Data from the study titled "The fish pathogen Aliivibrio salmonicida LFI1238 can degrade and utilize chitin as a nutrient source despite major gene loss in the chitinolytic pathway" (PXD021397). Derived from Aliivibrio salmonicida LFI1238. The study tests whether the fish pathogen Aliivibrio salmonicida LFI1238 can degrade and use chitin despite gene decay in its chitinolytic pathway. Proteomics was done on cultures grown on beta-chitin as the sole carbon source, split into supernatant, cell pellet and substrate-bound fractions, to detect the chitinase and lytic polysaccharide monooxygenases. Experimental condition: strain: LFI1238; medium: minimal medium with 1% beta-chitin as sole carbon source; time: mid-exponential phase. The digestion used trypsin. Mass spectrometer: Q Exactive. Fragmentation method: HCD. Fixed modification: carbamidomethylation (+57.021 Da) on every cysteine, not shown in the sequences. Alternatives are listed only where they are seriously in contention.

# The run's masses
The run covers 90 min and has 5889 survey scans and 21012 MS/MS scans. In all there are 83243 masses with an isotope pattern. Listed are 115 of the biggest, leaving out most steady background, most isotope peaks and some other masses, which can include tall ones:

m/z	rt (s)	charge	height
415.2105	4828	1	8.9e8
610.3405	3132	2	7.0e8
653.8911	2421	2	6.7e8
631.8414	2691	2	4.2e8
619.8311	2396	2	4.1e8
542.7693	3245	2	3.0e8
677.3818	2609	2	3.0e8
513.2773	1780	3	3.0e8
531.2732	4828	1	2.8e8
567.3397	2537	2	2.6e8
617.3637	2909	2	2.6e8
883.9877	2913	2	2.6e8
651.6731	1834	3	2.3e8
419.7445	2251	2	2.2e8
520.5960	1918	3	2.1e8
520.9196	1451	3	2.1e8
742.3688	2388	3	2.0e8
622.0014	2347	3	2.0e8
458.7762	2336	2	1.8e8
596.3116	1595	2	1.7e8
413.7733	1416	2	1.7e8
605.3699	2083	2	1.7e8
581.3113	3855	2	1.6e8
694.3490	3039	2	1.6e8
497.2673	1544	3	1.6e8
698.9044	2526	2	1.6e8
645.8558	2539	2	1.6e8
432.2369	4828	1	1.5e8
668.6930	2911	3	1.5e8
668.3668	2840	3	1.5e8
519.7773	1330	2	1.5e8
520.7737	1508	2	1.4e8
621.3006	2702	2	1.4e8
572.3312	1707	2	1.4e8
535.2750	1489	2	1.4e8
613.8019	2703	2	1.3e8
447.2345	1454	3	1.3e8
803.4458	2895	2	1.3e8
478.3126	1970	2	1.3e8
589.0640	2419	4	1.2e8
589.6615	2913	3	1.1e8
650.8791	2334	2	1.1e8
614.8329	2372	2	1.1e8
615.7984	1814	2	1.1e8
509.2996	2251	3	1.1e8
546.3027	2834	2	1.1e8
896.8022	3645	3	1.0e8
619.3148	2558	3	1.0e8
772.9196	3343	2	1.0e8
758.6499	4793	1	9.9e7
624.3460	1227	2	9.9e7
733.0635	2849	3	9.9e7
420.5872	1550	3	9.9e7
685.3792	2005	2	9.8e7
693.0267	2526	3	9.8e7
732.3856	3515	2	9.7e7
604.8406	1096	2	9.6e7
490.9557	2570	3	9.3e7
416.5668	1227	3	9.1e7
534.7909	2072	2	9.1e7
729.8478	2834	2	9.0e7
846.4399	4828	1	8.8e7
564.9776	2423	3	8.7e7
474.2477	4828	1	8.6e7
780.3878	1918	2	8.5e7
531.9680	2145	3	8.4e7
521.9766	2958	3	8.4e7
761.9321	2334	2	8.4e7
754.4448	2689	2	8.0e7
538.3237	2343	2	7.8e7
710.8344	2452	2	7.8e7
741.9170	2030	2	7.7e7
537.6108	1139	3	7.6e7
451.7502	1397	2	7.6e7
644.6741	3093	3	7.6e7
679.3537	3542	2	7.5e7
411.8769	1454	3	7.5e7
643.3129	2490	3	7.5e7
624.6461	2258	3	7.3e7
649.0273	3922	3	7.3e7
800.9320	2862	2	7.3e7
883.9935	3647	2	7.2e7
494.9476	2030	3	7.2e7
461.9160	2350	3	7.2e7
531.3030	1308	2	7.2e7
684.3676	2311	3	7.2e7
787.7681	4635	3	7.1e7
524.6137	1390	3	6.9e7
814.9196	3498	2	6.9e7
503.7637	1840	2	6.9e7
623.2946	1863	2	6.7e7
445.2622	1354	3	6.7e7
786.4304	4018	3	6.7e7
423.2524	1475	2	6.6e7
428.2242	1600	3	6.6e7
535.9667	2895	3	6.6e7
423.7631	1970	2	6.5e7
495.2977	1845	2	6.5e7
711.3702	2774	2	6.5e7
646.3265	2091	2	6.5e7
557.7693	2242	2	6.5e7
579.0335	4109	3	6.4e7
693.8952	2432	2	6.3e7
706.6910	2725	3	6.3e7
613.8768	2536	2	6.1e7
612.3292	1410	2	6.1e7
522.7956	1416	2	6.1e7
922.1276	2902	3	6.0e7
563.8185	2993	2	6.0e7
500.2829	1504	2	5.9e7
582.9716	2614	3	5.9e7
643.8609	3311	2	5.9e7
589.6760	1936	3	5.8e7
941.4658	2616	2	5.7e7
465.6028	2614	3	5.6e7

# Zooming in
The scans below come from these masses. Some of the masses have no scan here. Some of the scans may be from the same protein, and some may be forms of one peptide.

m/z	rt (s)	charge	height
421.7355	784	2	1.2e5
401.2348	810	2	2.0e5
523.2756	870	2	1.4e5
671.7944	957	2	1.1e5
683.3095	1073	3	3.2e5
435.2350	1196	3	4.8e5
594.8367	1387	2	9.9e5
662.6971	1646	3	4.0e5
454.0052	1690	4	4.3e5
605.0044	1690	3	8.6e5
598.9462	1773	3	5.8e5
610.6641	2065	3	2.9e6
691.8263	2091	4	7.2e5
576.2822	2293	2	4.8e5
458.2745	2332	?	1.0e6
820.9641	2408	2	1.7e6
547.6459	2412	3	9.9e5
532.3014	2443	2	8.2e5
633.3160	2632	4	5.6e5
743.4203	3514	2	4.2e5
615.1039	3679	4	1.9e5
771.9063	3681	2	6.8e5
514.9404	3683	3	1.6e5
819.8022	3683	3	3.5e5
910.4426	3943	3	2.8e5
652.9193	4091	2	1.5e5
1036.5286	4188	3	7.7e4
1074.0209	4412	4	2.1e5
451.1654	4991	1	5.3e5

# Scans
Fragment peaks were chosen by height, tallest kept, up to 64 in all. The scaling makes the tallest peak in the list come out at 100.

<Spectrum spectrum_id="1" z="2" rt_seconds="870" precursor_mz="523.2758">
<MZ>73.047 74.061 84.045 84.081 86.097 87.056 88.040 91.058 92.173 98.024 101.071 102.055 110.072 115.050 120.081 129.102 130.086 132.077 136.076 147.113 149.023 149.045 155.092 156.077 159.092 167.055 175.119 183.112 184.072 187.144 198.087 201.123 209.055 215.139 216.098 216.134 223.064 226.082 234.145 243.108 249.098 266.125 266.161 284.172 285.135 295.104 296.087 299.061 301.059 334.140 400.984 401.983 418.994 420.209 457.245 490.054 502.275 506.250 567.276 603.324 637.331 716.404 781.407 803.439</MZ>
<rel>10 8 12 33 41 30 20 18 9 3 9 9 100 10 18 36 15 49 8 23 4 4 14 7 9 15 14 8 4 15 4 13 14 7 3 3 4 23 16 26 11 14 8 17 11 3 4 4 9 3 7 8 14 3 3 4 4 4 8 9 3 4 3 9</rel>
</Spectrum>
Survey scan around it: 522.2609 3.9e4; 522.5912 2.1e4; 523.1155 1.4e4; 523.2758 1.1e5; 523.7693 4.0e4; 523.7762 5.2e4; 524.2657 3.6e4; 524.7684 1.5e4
Annotation:
- immonium T, 74.061
- immonium Q-NH3, 84.045
- immonium K-NH3, 84.081
- immonium L/I, 86.097
- a1, 87.056
- immonium Q, 101.071
- immonium H, 110.072
- immonium F, 120.081
- y1-H2O, 129.102
- y1-NH3, 130.086
- y1, 147.113
- b2-NH3, 226.082
- b2, 243.108
- y2-H2O, 266.161
- y2, 284.172
- y8-H2O^2, 457.245
- y4, 502.275
- y5, 603.324
- y6, 716.404
- y7, 803.439
Potential peptides:
1) NQSLTAFHK 99%
Source protein: N-acetylglucosamine repressor (nagC, B6EHL4)

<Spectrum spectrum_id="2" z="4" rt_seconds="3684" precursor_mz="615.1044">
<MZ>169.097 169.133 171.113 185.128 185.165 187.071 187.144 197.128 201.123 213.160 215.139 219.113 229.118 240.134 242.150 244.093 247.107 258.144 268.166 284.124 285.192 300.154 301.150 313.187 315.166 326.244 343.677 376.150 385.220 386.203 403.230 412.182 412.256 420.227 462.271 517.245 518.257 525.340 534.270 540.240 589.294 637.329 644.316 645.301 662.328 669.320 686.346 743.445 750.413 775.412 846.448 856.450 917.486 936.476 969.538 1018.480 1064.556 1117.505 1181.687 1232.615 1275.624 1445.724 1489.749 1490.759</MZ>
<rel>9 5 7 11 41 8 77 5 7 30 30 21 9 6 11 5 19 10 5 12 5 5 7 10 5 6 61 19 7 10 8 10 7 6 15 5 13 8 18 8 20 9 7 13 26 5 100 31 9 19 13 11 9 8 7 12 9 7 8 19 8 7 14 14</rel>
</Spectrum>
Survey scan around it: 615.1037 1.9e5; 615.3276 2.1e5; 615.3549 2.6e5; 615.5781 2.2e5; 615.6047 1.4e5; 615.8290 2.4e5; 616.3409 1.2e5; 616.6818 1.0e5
Annotation:
- a2, 185.165
- b2, 213.160
- IAG internal, 242.150
- TQA internal, 301.150
- AIQ internal, 313.187
- ADK internal, 315.166
- b3, 326.244
- y3, 420.227
- y4-NH3, 517.245
- b6, 525.340
- y4, 534.270
- y5-NH3, 645.301
- y5, 662.328
- y6, 775.412
- y7, 846.448
- y8, 917.486
- y9, 1064.556
- b12, 1181.687
Potential peptides:
1) IVIAGAITQADKIVFAAIQNCIK 99%
Source protein: N-acetylglucosamine repressor (nagC, B6EHL4)

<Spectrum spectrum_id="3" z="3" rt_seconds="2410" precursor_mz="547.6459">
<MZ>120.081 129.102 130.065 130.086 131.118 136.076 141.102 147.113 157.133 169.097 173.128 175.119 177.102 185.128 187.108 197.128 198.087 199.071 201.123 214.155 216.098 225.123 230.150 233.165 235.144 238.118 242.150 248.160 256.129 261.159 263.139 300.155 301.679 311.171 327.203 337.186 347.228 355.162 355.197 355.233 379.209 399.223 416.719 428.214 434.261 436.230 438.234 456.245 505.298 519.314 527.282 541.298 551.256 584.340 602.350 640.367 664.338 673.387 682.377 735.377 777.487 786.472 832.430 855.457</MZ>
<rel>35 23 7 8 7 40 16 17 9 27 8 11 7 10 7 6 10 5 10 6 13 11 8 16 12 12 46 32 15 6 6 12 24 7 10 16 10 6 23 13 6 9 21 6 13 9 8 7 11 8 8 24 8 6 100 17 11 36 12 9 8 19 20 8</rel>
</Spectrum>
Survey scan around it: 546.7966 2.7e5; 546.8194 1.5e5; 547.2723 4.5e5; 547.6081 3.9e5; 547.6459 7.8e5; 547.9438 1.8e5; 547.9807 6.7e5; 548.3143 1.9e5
Annotation:
- y1-H2O, 129.102
- y1-NH3, 130.086
- AP-CO internal, 141.102
- y1, 147.113
- IA-CO internal, 157.133
- AP internal, 169.097
- VT-CO internal, 173.128
- IA internal, 185.128
- VS internal, 187.108
- SQ-H2O internal, 198.087
- VT internal, 201.123
- a2, 214.155
- SQ internal, 216.098
- b2-NH3, 225.123
- y2-H2O, 230.150
- PAS-H2O internal, 238.118
- b2, 242.150
- y2, 248.160
- PAS internal, 256.129
- IAD internal, 300.155
- y6^2, 301.679
- y3, 347.228
- PASV internal, 355.197
- b3, 355.233
- IADV internal, 399.223
- QIAD internal, 428.214
- y4, 434.261
- PASVT internal, 456.245
- y5, 505.298
- b5, 541.298
- y6-H2O, 584.340
- y6, 602.350
- b6, 640.367
- y7, 673.387
- y8, 786.472
- b8, 855.457
Potential peptides:
1) IQIADVSQLAPASVTK 99%
Source protein: N-acetylglucosamine repressor (nagC, B6EHL4)
Probable second peptide in the scan: IFPAIDFNR [z=2] - y1 175.119, b2 261.159, y3 436.230, y4 551.256, y5 664.338, y6 735.377, y7 832.430

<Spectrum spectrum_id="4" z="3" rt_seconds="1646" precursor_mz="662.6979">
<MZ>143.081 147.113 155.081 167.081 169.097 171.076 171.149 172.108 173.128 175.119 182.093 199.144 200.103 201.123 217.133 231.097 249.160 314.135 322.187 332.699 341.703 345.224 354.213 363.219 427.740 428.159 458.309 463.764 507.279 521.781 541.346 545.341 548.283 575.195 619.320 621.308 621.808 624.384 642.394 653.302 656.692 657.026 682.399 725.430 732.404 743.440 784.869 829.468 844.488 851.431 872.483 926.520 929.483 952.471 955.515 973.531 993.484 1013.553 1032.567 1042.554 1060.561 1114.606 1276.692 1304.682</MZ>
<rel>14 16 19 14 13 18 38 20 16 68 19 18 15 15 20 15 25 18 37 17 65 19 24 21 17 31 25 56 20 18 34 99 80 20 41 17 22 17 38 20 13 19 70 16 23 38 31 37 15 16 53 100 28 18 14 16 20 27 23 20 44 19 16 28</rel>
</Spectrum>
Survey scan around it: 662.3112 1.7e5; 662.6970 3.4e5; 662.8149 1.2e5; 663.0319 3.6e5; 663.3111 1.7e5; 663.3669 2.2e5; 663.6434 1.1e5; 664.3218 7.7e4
Annotation:
- IS-CO internal, 173.128
- y1, 175.119
- IS internal, 201.123
- TE internal, 231.097
- y6-H2O^2, 332.699
- y6^2, 341.703
- y3, 345.224
- b7-H2O^2, 363.219
- b8-H2O^2, 427.740
- y4, 458.309
- y8^2, 463.764
- y9^2, 507.279
- b10-H2O^2, 521.781
- b5, 541.346
- y5, 545.341
- b6-H2O, 624.384
- b6, 642.394
- precursor-H2O^3, 656.692
- precursor-NH3^3, 657.026
- y6, 682.399
- b7-H2O, 725.430
- b7, 743.440
- y7, 829.468
- a8, 844.488
- b8, 872.483
- y8, 926.520
- b9-H2O, 955.515
- b9, 973.531
- y9, 1013.553
- a10, 1032.567
- b10-H2O, 1042.554
- b10, 1060.561
- y10, 1114.606
- a12, 1276.692
- b12, 1304.682
Potential peptides:
1) RAISLTTETSPFHSIAVR 99%
Source protein: N-acetylglucosamine repressor (nagC, B6EHL4)

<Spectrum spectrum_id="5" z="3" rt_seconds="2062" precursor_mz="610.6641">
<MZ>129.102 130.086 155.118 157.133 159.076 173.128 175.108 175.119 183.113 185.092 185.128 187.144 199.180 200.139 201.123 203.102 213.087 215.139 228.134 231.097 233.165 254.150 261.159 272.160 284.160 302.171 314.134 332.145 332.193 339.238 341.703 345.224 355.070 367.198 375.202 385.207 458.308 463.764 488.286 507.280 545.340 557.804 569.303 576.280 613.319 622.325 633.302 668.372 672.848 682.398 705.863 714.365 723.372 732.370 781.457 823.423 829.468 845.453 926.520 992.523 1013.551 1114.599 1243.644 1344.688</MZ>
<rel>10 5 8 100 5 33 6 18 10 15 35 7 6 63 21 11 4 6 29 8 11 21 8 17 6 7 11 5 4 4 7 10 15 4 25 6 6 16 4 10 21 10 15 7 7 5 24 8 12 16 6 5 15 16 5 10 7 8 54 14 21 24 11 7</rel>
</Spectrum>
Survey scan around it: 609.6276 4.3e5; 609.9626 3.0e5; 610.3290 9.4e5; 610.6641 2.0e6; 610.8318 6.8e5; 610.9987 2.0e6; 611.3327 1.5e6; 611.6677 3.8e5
Relative to scan 4, this peptide measures about 156.10 Da lighter. The peaks in common include that scan's y6, y6^2, y7, y8, y8^2, y9, y9^2 and y10.
Annotation:
- a2, 157.133
- IS-CO internal, 173.128
- TT-CO internal, 175.108
- y1, 175.119
- IS-H2O internal, 183.113
- SP internal, 185.092
- b2, 185.128
- LT-CO internal, 187.144
- IS internal, 201.123
- TT internal, 203.102
- TE-H2O internal, 213.087
- LT internal, 215.139
- TE internal, 231.097
- b3-H2O, 254.150
- b3, 272.160
- SLT-H2O internal, 284.160
- SLT internal, 302.171
- TTE-H2O internal, 314.134
- TTE internal, 332.145
- y6^2, 341.703
- y3, 345.224
- y4, 458.308
- y8^2, 463.764
- y9^2, 507.280
- y5, 545.340
- y10^2, 557.804
- y11-H2O^2, 613.319
- y11^2, 622.325
- y12^2, 672.848
- y6, 682.398
- y13-H2O^2, 714.365
- y13^2, 723.372
- y15^2, 823.423
- y7, 829.468
- y8, 926.520
- y9, 1013.551
- y10, 1114.599
- y11, 1243.644
- y12, 1344.688
Potential peptides:
1) AISLTTETSPFHSIAVR 99%
Source protein: N-acetylglucosamine repressor (nagC, B6EHL4)
Probable second peptide in the scan: NIFLVGPM[Oxidation]GAGK [z=2] - b2 228.134, y4 332.193, b3 375.202, b4 488.286, y6 576.280, y7 633.302, y8 732.370, y9 845.453, y10 992.523

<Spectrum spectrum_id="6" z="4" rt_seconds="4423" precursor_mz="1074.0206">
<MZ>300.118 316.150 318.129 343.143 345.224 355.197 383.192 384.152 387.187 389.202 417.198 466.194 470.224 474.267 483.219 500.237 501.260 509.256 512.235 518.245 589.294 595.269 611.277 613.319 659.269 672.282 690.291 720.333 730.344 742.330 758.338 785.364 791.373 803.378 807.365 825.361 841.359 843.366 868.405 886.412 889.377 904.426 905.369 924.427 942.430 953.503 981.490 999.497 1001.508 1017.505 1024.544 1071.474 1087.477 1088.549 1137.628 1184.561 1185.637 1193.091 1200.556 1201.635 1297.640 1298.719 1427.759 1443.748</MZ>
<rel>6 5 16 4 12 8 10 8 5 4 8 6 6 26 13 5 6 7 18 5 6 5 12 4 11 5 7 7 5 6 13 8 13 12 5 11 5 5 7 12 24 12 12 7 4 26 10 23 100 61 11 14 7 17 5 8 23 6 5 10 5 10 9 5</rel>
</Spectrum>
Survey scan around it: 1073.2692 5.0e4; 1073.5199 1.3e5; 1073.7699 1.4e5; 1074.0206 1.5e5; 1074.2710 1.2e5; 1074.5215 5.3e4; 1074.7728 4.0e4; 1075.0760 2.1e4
Annotation: none made
Potential peptides: unknown
Seems to contain ions of: TTDVTGDITLPEGVEM[Oxidation]VMPGDNVQM[Oxidation]TVELIAPIAMDEGLR [z=4] - b3 318.129, y3 345.224, b4 417.198, y4 474.267, b5 518.245, y5 589.294, b7 690.291, y6 720.333, y7 791.373, b8 803.378, b9 904.426, y9 1001.508, b10 1017.505, y11 1185.637, y12 1298.719, y13 1427.759

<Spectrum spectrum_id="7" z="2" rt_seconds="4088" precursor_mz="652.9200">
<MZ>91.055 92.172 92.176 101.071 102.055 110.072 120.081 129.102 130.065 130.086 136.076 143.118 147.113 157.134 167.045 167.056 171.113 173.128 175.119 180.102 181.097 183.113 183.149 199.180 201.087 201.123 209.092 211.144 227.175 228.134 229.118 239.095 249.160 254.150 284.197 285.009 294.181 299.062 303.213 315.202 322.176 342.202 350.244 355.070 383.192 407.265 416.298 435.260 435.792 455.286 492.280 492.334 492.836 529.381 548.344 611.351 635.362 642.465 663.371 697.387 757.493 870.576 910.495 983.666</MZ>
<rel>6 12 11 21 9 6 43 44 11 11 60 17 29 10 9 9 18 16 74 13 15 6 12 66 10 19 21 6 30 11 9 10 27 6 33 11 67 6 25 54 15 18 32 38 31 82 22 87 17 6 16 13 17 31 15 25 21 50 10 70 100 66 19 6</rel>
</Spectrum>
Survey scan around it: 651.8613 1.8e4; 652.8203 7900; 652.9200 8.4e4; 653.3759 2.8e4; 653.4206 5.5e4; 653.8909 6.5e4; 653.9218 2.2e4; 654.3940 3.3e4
Annotation:
- immonium F, 120.081
- y1-H2O, 129.102
- y1-NH3, 130.086
- y1, 147.113
- a2, 157.134
- b3, 284.197
- y2, 294.181
- y3, 407.265
Potential peptides:
1) ALVLFALAVIFK 90%
Source protein: Glutathione-regulated potassium-efflux system protein (VSAL_II0406, B6ER30)

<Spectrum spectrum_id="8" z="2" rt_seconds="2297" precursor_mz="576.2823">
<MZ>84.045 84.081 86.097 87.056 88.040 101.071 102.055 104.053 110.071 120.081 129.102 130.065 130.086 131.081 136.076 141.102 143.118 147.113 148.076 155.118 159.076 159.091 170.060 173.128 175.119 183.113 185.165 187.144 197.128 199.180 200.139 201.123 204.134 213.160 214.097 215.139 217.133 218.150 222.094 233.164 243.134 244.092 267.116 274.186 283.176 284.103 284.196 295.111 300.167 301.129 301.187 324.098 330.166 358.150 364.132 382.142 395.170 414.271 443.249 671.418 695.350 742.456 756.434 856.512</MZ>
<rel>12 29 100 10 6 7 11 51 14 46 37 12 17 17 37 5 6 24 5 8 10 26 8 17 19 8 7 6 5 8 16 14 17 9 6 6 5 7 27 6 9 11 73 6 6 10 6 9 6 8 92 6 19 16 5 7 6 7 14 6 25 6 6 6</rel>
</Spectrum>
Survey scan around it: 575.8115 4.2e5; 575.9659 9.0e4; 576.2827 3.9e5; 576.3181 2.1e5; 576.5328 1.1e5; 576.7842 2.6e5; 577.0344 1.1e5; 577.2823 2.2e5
Annotation:
- immonium L/I, 86.097
- immonium D, 88.040
- immonium Y, 136.076
- immonium W, 159.091
- y1, 175.119
- b3, 244.092
Potential peptides:
1) GDAVDWIYGR 60%
2) anything else 40%
Source protein: Probable chorismate pyruvate-lyase (ubiC, B6ENU3), if the peptide is right
Probable second peptide in the scan: MYSLEIIPGK [z=2] - y1 147.113, y2 204.134, b2 295.111, y3 301.187, b3 382.142, y4 414.271, y8 856.512

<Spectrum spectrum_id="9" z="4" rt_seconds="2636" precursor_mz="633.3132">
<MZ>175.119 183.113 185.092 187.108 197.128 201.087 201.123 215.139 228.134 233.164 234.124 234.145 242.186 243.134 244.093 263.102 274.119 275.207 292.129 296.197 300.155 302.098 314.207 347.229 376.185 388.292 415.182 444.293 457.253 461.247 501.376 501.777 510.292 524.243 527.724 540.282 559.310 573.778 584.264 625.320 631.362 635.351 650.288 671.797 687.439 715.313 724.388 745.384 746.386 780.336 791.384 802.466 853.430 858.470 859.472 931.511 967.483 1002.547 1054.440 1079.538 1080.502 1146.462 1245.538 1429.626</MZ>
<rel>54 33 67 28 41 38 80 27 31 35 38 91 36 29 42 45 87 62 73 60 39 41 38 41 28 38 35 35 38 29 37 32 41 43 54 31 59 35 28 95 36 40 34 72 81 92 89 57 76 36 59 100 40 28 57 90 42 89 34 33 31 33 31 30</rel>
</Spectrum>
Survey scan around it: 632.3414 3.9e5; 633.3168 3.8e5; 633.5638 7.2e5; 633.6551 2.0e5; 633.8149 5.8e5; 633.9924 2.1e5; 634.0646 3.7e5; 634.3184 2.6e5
Annotation:
- b2, 185.092
- y2, 275.207
- VAE internal, 300.155
- EDG internal, 302.098
- LFD internal, 376.185
- y3, 388.292
- DVAE internal, 415.182
- y8-H2O^2, 457.253
- y4, 501.376
- y9^2, 501.777
- b9^2, 527.724
- b10^2, 584.264
- b6, 650.288
- y6, 687.439
- b12^2, 715.313
- PFCLFD internal, 780.336
- y7, 802.466
- y8, 931.511
- y9, 1002.547
- b9, 1054.440
- b12, 1429.626
Potential peptides:
1) SPVNDHPFCLFDVAEDGELLKK 99%
Source protein: PrkA serine protein kinase (prkA, B6EIM3)
Probable second peptide in the scan: GSFLIDADGLVR [z=2] - y1 175.119, b3 292.129, y4 444.293, y7 745.384, y8 858.470

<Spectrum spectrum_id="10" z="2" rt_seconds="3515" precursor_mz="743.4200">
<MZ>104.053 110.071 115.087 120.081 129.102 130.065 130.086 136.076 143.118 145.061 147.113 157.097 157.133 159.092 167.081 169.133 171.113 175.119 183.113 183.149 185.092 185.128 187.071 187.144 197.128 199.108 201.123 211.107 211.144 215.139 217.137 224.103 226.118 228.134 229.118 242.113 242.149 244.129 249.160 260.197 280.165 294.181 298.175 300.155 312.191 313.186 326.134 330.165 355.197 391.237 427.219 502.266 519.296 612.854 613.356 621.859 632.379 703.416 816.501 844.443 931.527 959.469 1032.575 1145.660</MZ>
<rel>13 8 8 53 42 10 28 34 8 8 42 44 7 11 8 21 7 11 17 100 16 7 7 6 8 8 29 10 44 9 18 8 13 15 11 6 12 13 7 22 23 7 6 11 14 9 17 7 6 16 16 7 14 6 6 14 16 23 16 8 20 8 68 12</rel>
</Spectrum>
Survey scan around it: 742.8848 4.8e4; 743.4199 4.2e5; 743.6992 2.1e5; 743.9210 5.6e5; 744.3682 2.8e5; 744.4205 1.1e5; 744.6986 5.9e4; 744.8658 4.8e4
Annotation:
- immonium M, 104.053
- a2, 129.102
- y1-NH3, 130.086
- y1, 147.113
- b2, 157.097
- GSP-H2O internal, 224.103
- b3-H2O, 226.118
- GSP internal, 242.113
- b3, 244.129
- y2, 260.197
- SPI-H2O internal, 280.165
- PIT-H2O internal, 294.181
- SPI internal, 298.175
- DLA internal, 300.155
- PIT internal, 312.191
- ALQ internal, 313.186
- ITD internal, 330.165
- GSPI internal, 355.197
- y3, 391.237
- PITD internal, 427.219
- y4-NH3, 502.266
- y4, 519.296
- y11-H2O^2, 612.854
- y11-H2O^2 isotope, 613.356
- y11^2, 621.859
- y5, 632.379
- y6, 703.416
- y7, 816.501
- y8, 931.527
- y9, 1032.575
- y10, 1145.660
Potential peptides:
1) VGSPITDLALQMLK 99%
Source protein: DNA-binding protein (VSAL_I0306, B6EPR1)

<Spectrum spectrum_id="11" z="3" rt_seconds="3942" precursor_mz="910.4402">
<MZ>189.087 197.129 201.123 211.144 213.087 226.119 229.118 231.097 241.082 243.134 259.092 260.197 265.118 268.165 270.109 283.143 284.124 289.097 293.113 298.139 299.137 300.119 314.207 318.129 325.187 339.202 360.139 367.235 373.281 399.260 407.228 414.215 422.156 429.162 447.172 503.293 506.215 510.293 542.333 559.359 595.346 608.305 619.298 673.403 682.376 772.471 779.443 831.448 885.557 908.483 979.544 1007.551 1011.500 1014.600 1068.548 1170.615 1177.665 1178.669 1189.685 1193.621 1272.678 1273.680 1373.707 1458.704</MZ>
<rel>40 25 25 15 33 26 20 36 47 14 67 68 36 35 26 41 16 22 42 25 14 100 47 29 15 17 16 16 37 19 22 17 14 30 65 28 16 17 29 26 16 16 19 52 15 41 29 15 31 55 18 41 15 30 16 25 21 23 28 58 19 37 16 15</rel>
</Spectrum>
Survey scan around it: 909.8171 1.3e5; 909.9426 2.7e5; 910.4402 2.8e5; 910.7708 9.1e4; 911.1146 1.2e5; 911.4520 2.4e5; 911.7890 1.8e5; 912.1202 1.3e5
Annotation:
- y2, 260.197
- a2, 265.118
- b2, 293.113
- y4, 510.293
- y10^2, 595.346
- y8, 979.544
- y10, 1189.685
Potential peptides:
1) YETFKDFYGMEEPIEQIVSYLK 60%
2) anything else 40%
Source protein: PrkA serine protein kinase (prkA, B6EIM3), if the peptide is right

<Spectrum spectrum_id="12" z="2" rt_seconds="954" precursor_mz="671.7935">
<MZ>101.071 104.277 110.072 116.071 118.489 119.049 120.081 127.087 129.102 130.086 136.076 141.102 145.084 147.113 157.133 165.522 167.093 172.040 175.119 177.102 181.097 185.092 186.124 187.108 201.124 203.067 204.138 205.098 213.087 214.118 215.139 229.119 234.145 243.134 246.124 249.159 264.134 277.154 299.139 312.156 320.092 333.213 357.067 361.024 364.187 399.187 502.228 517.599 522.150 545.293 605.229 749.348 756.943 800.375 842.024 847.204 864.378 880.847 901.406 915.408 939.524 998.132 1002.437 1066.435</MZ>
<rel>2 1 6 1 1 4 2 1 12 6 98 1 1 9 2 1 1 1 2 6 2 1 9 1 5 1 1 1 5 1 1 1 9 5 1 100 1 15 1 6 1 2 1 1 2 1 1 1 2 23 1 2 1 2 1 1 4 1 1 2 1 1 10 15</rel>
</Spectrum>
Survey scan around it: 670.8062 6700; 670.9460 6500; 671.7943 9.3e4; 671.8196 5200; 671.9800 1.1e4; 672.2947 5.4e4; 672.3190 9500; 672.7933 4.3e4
Annotation:
- y1-H2O, 129.102
- y1-NH3, 130.086
- immonium Y, 136.076
- y1, 147.113
- PD-CO internal, 185.092
- VS internal, 187.108
- IS internal, 201.124
- SD internal, 203.067
- PD internal, 213.087
- y2, 234.145
- a2, 249.159
- b2, 277.154
- PDV internal, 312.156
- DGM[Oxidation] internal, 320.092
- y3, 333.213
- b3, 364.187
- PDVS internal, 399.187
- y5, 545.293
- y7, 749.348
- y8-CH4SO, 800.375
- y8, 864.378
- y9-CH4SO, 915.408
- y10-CH4SO, 1002.437
- y10, 1066.435
Potential peptides:
1) YISDDGM[Oxidation]PDVSK 99%
Source protein: Lipoprotein (VSAL_I0866, B6EHX2)

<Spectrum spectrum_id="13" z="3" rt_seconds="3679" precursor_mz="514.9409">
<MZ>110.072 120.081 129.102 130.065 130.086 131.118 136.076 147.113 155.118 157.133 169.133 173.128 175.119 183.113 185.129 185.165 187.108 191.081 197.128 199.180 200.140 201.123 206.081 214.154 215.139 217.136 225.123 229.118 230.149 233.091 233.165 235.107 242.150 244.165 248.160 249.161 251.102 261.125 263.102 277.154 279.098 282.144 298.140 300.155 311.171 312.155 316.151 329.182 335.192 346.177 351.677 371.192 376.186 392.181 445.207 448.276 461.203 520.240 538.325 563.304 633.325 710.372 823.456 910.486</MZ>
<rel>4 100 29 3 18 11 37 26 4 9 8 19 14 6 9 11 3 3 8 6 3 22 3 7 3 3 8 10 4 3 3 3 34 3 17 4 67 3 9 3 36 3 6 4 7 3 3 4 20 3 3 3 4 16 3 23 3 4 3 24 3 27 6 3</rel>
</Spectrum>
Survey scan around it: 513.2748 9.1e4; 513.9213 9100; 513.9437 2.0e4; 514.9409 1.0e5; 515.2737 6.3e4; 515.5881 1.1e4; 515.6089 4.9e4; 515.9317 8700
Annotation:
- immonium F, 120.081
- y1-H2O, 129.102
- y1-NH3, 130.086
- immonium Y, 136.076
- y1, 147.113
- LS-CO internal, 173.128
- LS-H2O internal, 183.113
- LS internal, 201.123
- IQ-CO internal, 214.154
- DL internal, 229.118
- y2-H2O, 230.149
- FD-CO internal, 235.107
- IQ internal, 242.150
- y2, 248.160
- YI-CO internal, 249.161
- a2, 251.102
- FD internal, 263.102
- YI internal, 277.154
- b2, 279.098
- DLS-H2O internal, 298.140
- QLS-H2O internal, 311.171
- DLS internal, 316.151
- QLS internal, 329.182
- y3, 335.192
- LFD internal, 376.186
- b3, 392.181
- y4, 448.276
- b4, 520.240
- y5, 563.304
- b5, 633.325
- y6, 710.372
- y7, 823.456
- y8, 910.486
Potential peptides:
1) DYIQLSLFDLSTK 99%
Source protein: N-acetylglucosamine repressor (nagC, B6EHL4)

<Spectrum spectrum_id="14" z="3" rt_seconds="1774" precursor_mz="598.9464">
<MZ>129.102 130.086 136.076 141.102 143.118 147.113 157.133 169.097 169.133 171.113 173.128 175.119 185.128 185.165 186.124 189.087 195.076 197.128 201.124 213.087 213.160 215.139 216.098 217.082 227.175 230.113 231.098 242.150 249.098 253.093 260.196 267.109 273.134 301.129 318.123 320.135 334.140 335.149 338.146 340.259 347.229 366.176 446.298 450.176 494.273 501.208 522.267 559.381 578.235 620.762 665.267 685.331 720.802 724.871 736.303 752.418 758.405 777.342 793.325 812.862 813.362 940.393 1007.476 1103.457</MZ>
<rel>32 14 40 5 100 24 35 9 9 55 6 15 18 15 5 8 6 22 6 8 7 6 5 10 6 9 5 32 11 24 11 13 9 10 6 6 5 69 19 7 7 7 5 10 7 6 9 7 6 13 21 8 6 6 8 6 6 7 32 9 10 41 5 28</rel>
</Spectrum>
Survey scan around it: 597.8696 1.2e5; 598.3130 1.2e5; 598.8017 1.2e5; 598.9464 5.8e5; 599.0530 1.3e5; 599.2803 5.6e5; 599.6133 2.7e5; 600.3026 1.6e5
Annotation:
- immonium Y, 136.076
- a2, 143.118
- LA-CO internal, 157.133
- b2, 171.113
- y1, 175.119
- LA internal, 185.128
- SQ internal, 216.098
- b3, 242.150
- EH-H2O internal, 249.098
- EH internal, 267.109
- HY-CO internal, 273.134
- HY internal, 301.129
- y2-NH3, 318.123
- AEH-H2O internal, 320.135
- y2, 335.149
- AEH internal, 338.146
- y3, 450.176
- AEHY internal, 501.208
- y4, 578.235
- y10^2, 620.762
- y5, 665.267
- y12^2, 720.802
- y6, 736.303
- y13^2, 777.342
- y7, 793.325
- y14^2, 812.862
- y14^2 isotope, 813.362
- y8, 940.393
- y9, 1103.457
Potential peptides:
1) GLALAEHYFGASQDCR 99%
Source protein: N-acetylglucosamine repressor (nagC, B6EHL4)

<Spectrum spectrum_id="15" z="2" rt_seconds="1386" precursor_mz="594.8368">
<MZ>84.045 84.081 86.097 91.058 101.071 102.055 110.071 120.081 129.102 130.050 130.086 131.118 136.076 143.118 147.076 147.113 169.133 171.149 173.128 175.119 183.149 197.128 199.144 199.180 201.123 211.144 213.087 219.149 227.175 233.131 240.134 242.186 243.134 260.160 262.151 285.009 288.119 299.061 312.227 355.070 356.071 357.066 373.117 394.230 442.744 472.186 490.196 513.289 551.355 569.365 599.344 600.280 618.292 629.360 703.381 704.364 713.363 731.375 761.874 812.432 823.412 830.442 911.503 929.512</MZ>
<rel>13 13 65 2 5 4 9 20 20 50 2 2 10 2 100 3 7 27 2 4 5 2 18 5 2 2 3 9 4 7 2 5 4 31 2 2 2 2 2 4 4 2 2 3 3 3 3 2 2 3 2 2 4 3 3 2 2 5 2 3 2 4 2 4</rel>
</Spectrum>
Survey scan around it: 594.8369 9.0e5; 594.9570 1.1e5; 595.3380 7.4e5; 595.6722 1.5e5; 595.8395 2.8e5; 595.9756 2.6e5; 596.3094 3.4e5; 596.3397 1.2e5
Annotation:
- immonium E-H2O, 84.045
- immonium K-NH3, 84.081
- immonium L/I, 86.097
- immonium Q, 101.071
- immonium E, 102.055
- y1-NH3, 130.050
- y1, 147.076
- a2, 171.149
- TV-CO internal, 173.128
- b2, 199.144
- TV internal, 201.123
- LK internal, 242.186
- y2-NH3, 243.134
- y2, 260.160
- b3, 312.227
- ECTV internal, 490.196
- b9-NH3^2, 513.289
- b5-H2O, 551.355
- b5, 569.365
- b7-H2O, 812.432
- b7, 830.442
- b8-H2O, 911.503
- b8, 929.512
Potential peptides:
1) VVLKECTVIQ 99%
Source protein: Lipoprotein (VSAL_I0866, B6EHX2)

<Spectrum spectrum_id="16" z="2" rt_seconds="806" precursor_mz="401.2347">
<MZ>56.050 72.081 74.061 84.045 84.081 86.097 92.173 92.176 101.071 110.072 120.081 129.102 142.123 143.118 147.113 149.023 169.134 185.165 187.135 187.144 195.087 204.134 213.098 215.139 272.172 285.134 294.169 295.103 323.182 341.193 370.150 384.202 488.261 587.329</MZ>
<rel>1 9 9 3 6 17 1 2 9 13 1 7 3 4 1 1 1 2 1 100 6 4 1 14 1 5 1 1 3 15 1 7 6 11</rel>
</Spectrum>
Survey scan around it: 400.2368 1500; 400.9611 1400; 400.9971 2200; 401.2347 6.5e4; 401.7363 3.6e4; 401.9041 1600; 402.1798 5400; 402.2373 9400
Annotation:
- immonium V, 72.081
- a1, 74.061
- immonium K-NH3, 84.081
- immonium L/I, 86.097
- immonium H, 110.072
- immonium F, 120.081
- y1-H2O, 129.102
- y1, 147.113
- a2, 187.144
- HG internal, 195.087
- y2, 204.134
- b2, 215.139
- FH internal, 285.134
- y5^2, 294.169
- y3-H2O, 323.182
- y3, 341.193
- VFH internal, 384.202
- y4, 488.261
- y5, 587.329
Potential peptides:
1) TIVFHGK 99%
Source protein: Lipoprotein (VSAL_I0866, B6EHX2)

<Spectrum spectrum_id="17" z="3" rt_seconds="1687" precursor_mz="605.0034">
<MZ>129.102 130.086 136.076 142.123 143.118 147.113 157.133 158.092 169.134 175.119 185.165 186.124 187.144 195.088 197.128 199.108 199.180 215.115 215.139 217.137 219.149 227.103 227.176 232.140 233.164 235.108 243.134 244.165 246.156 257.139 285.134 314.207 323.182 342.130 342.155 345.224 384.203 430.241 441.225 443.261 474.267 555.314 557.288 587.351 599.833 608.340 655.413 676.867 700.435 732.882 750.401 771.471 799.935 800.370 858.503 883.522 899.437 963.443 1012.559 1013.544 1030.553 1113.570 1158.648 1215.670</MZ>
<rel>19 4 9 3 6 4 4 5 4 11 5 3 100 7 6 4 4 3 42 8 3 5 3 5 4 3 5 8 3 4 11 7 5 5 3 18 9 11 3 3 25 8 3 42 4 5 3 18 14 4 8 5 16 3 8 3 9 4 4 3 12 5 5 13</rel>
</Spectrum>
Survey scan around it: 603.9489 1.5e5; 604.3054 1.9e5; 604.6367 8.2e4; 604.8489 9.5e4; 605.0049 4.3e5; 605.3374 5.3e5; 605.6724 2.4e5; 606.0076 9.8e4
Relative to scan 16, the neutral mass is about 1011.53 Da heavier. The peaks in common include that scan's b2. Moved by the same mass, divided by the ion's charge: that scan's y1 to 1158.648 (y11 here), y2 to 1215.670 (y12 here), y5^2 to 799.935 (y15^2 here).
Annotation:
- y1-NH3, 158.092
- y1, 175.119
- GK internal, 186.124
- a2, 187.144
- HG internal, 195.088
- b2-H2O, 197.128
- IL-CO internal, 199.180
- y2-NH3, 215.115
- b2, 215.139
- IL internal, 227.176
- y2, 232.140
- LE internal, 243.134
- FH-CO internal, 257.139
- FH internal, 285.134
- b3, 314.207
- HGK internal, 323.182
- FHG internal, 342.155
- y3, 345.224
- VFH internal, 384.203
- VFHG internal, 441.225
- b4-H2O, 443.261
- y4, 474.267
- b11^2, 557.288
- y5, 587.351
- y12^2, 608.340
- y13^2, 676.867
- y6, 700.435
- y14^2, 750.401
- y7, 771.471
- y15^2, 799.935
- y8, 858.503
- y10, 1030.553
- b11, 1113.570
- y11, 1158.648
- y12, 1215.670
Potential peptides:
1) TIVFHGKGDSAILELGR 99%
Source protein: Lipoprotein (VSAL_I0866, B6EHX2)

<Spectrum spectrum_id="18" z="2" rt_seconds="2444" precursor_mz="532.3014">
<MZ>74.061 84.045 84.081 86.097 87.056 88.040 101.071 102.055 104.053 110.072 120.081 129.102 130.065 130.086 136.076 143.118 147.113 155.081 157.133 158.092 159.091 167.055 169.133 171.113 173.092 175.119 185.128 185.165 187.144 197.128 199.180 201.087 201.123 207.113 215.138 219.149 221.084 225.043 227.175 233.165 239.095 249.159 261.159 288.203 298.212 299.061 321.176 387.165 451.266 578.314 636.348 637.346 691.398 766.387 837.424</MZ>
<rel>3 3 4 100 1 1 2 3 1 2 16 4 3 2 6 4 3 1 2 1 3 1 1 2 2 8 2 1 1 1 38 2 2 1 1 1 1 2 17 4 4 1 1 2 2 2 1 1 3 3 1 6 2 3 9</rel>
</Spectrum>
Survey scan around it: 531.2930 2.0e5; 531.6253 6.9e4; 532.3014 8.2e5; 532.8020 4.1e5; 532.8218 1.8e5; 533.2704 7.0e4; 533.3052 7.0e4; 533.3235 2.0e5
Annotation:
- immonium E-H2O, 84.045
- immonium L/I, 86.097
- immonium E, 102.055
- immonium Y, 136.076
- LA-CO internal, 157.133
- y1-NH3, 158.092
- immonium W, 159.091
- AE-CO internal, 173.092
- y1, 175.119
- LA internal, 185.128
- a2, 199.180
- AE internal, 201.087
- b2, 227.175
- y2, 288.203
- b3, 298.212
- AEW internal, 387.165
- y3, 451.266
- y4, 637.346
- y5, 766.387
- y6, 837.424
Potential peptides:
1) LLAEWYLR 99%
Source protein: PrkA serine protein kinase (prkA, B6EIM3)

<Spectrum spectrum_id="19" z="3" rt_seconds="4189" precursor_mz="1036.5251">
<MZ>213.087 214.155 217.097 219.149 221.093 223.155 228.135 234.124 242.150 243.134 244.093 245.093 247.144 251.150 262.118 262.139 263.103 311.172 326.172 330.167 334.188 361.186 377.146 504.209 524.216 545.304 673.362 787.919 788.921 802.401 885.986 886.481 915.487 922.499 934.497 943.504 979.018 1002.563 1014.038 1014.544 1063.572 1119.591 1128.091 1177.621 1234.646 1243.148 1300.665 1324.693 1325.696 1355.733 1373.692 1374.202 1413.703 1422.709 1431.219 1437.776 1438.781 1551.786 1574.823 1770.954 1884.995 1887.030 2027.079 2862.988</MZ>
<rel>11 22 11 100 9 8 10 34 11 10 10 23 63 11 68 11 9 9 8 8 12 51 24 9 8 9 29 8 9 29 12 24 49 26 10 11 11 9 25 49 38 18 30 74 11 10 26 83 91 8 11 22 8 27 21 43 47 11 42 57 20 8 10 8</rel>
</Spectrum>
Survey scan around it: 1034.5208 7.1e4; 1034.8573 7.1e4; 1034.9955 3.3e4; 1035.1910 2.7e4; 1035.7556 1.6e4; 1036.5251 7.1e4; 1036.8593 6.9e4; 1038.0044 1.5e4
Annotation:
- QI-CO internal, 214.155
- a2, 219.149
- HL-CO internal, 223.155
- FN-CO internal, 234.124
- QI internal, 242.150
- IE internal, 243.134
- b2, 247.144
- HL internal, 251.150
- FN internal, 262.118
- FD internal, 263.103
- NPV internal, 311.172
- TEV internal, 330.167
- PVH internal, 334.188
- b3, 361.186
- NFD internal, 377.146
- FNFD internal, 524.216
- y4, 545.304
- y5, 673.362
- y12^2, 787.919
- y6, 802.401
- y14^2, 885.986
- y14^2 isotope, 886.481
- y7, 915.487
- y15-NH3^2, 934.497
- y17^2, 1014.038
- y8, 1014.544
- y18^2, 1063.572
- y19-NH3^2, 1119.591
- y19^2, 1128.091
- y9, 1177.621
- y21^2, 1243.148
- y22^2, 1300.665
- y10, 1324.693
- y10 isotope, 1325.696
- y23^2, 1374.202
- y24-NH3^2, 1422.709
- y24^2, 1431.219
- y11, 1437.776
- y11 isotope, 1438.781
- y12, 1574.823
- y14, 1770.954
- y15, 1884.995
- y17, 2027.079
Potential peptides:
1) VFNFDQ[Deamidated]TEVAANPVHLFYVIEQQIER 75%
2) VFNFDQTEVAANPVHLFYVIEQQIER picked at isotope +1 25%
Either deamidation, or the instrument picked a heavier isotope.
Source protein: PrkA serine protein kinase (prkA, B6EIM3)

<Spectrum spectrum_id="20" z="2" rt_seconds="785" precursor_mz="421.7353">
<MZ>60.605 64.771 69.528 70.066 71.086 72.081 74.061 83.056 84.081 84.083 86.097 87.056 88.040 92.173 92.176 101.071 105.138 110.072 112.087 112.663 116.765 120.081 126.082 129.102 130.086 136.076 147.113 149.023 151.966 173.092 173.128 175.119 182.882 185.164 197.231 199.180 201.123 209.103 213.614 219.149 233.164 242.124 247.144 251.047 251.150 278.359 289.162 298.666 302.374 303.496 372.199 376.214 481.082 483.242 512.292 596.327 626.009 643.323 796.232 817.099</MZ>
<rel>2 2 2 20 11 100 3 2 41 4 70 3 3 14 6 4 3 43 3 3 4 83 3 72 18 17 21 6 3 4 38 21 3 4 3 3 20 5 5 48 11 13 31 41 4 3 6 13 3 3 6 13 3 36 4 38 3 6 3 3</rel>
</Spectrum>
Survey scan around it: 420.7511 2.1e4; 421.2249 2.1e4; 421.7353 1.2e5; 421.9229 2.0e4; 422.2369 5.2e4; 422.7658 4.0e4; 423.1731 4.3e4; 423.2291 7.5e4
Annotation:
- immonium V, 72.081
- immonium L/I, 86.097
- immonium N, 87.056
- immonium H, 110.072
- immonium R-NH3, 112.087
- immonium F, 120.081
- y1, 175.119
- a2, 219.149
- y4^2, 242.124
- b2, 247.144
- y2, 289.162
- y5^2, 298.666
- y6^2, 372.199
- y4, 483.242
- y5, 596.327
Potential peptides:
1) VFLGHNR 99%
Source protein: N-acetylglucosamine repressor (nagC, B6EHL4)

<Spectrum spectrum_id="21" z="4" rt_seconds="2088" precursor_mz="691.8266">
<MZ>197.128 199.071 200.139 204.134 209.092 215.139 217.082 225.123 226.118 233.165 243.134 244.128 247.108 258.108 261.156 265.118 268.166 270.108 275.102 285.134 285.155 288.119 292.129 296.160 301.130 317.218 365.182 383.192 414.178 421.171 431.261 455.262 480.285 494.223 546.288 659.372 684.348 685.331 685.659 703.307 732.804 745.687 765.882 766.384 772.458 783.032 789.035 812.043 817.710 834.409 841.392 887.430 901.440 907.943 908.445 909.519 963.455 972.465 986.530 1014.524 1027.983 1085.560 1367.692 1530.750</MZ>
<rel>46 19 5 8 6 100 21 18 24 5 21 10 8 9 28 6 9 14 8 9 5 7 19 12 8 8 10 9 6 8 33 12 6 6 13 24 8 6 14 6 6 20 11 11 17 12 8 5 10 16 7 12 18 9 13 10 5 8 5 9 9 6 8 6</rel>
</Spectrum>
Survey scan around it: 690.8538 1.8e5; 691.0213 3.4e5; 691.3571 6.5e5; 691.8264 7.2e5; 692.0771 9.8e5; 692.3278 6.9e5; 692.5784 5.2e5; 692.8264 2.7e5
Annotation:
- SE-H2O internal, 199.071
- a2, 215.139
- SE internal, 217.082
- b2-H2O, 225.123
- b2, 243.134
- y2-NH3, 244.128
- QE internal, 258.108
- y2, 261.156
- ASE-H2O internal, 270.108
- FH internal, 285.134
- GLN internal, 285.155
- ASE internal, 288.119
- YQ internal, 292.129
- b3-H2O, 296.160
- HY internal, 301.130
- b4-H2O, 383.192
- EFH internal, 414.178
- EYQ internal, 421.171
- y4, 431.261
- y8^2, 455.262
- y5, 546.288
- y6, 659.372
- y12^2, 684.348
- y18^3, 745.687
- y13^2, 765.882
- y13^2 isotope, 766.384
- y7, 772.458
- y20^3, 817.710
- y14^2, 834.409
- y21^3, 841.392
- y15^2, 907.943
- y15^2 isotope, 908.445
- y8, 909.519
- y16-H2O^2, 963.455
- y16^2, 972.465
- y17-NH3^2, 1027.983
- y12, 1367.692
- y13, 1530.750
Potential peptides:
1) ELASEYQEFHYSNQEHLLDGLNK 99%
Source protein: N-acetylglucosamine repressor (nagC, B6EHL4)
Probable second peptide in the scan: AIKEGLCDVALGNSYYLGK [z=3] - y2 204.134, y3 317.218, y4 480.285, b8 887.430, y8 901.440, y9 1014.524, y10 1085.560

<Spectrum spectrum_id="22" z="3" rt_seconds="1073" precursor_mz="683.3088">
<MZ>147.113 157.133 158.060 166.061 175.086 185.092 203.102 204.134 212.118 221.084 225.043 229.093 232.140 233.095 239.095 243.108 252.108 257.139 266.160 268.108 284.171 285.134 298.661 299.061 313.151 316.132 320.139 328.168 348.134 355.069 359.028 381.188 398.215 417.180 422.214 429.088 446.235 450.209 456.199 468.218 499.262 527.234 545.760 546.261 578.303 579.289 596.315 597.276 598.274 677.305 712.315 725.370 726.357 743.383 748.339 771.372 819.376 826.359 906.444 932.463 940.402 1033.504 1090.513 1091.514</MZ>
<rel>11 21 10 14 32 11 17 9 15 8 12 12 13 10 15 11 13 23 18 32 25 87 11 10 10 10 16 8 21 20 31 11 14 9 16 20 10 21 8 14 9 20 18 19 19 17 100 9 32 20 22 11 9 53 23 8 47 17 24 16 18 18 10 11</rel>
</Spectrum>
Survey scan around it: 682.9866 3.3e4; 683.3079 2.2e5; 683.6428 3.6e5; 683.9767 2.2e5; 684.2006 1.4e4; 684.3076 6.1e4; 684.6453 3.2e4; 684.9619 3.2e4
Annotation: none made
Potential peptides: unidentified
Seems to contain ions of: TTMTLAACANQGK [z=2] - y1 147.113, b2 203.102, y2 204.134, y4 446.235, y6 677.305, y7 748.339, y8 819.376, y9 932.463, y10 1033.504

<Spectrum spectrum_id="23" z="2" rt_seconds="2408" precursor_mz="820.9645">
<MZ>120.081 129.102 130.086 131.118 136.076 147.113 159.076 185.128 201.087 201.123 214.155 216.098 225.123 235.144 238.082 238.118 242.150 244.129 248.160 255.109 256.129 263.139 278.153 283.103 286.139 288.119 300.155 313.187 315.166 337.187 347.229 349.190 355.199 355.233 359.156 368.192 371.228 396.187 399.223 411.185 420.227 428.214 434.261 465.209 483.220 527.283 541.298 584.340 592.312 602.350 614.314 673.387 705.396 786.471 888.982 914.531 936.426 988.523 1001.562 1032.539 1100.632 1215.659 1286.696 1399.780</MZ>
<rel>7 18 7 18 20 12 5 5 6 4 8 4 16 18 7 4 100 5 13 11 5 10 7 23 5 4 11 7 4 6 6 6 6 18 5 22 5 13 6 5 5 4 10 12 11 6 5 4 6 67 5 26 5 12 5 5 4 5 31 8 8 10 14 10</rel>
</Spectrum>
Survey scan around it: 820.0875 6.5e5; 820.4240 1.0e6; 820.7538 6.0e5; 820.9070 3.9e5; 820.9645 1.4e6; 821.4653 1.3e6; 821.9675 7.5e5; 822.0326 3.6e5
The same neutral mass as scan 3, in a different charge state and at about the same time. Recurring here: that scan's b5, y1, y2, y3, y4, y6, y7 and y8.
Annotation:
- y1-H2O, 129.102
- y1-NH3, 130.086
- y1, 147.113
- AS internal, 159.076
- IA internal, 185.128
- VT internal, 201.123
- a2, 214.155
- SQ internal, 216.098
- b2-NH3, 225.123
- PAS-H2O internal, 238.118
- b2, 242.150
- y2, 248.160
- PAS internal, 256.129
- ADV internal, 286.139
- IAD internal, 300.155
- QIA internal, 313.187
- VSQ internal, 315.166
- y3, 347.229
- PASV internal, 355.199
- b3, 355.233
- IADV internal, 399.223
- QIAD internal, 428.214
- y4, 434.261
- b5, 541.298
- y6-H2O, 584.340
- y6, 602.350
- y7, 673.387
- y8, 786.471
- y9, 914.531
- y10, 1001.562
- y11, 1100.632
- y12, 1215.659
- y13, 1286.696
- y14, 1399.780
Potential peptides:
1) IQIADVSQLAPASVTK 99%
Source protein: N-acetylglucosamine repressor (nagC, B6EHL4)

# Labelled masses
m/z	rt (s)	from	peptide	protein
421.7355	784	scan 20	VFLGHNR	nagC
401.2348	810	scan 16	TIVFHGK	Lipoprotein (B6EHX2)
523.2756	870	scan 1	NQSLTAFHK	nagC
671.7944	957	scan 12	YISDDGM[Oxidation]PDVSK	Lipoprotein (B6EHX2)
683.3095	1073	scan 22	no label	-
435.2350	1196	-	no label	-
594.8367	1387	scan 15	VVLKECTVIQ	Lipoprotein (B6EHX2)
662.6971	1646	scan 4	RAISLTTETSPFHSIAVR	nagC
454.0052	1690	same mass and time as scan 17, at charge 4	TIVFHGKGDSAILELGR	Lipoprotein (B6EHX2)
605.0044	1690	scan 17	TIVFHGKGDSAILELGR	Lipoprotein (B6EHX2)
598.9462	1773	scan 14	GLALAEHYFGASQDCR	nagC
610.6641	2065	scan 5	AISLTTETSPFHSIAVR	nagC
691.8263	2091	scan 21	ELASEYQEFHYSNQEHLLDGLNK	nagC
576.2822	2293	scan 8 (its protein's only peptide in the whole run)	GDAVDWIYGR (uncertain)	ubiC, if the peptide is right (rests on one peptide)
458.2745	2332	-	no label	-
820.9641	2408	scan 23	IQIADVSQLAPASVTK	nagC
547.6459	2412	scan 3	IQIADVSQLAPASVTK	nagC
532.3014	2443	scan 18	LLAEWYLR	prkA
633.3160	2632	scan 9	SPVNDHPFCLFDVAEDGELLKK	prkA
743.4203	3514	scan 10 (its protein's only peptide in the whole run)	VGSPITDLALQMLK	DNA-binding protein (B6EPR1) (rests on one peptide)
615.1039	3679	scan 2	IVIAGAITQADKIVFAAIQNCIK	nagC
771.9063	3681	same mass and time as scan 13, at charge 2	DYIQLSLFDLSTK	nagC
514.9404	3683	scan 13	DYIQLSLFDLSTK	nagC
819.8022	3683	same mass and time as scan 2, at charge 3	IVIAGAITQADKIVFAAIQNCIK	nagC
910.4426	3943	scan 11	YETFKDFYGMEEPIEQIVSYLK (uncertain)	prkA, if the peptide is right
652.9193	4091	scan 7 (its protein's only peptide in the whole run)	ALVLFALAVIFK	Glutathione-regulated potassium-efflux system protein (B6ER30) (rests on one peptide)
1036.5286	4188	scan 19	VFNFDQ[Deamidated]TEVAANPVHLFYVIEQQIER (uncertain)	prkA
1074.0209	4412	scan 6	no label	-
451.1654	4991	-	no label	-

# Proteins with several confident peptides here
- Scans 1, 2, 3, 4, 5, 13, 14, 20, 21 and 23: 9 peptides of N-acetylglucosamine repressor (nagC, B6EHL4). These scans cover residues 33-48, 72-89, 93-128, 195-210, 231-237 and 336-367 of its 404 residues.
- Scans 9, 18 and 19: 3 peptides of PrkA serine protein kinase (prkA, B6EIM3). These scans cover residues 142-163, 431-456 and 632-639 of its 644 residues. Scan 11 may belong here too.
- Scans 12, 15, 16 and 17: 4 peptides of Lipoprotein (VSAL_I0866, B6EHX2). These scans cover residues 70-108 of its 108 residues.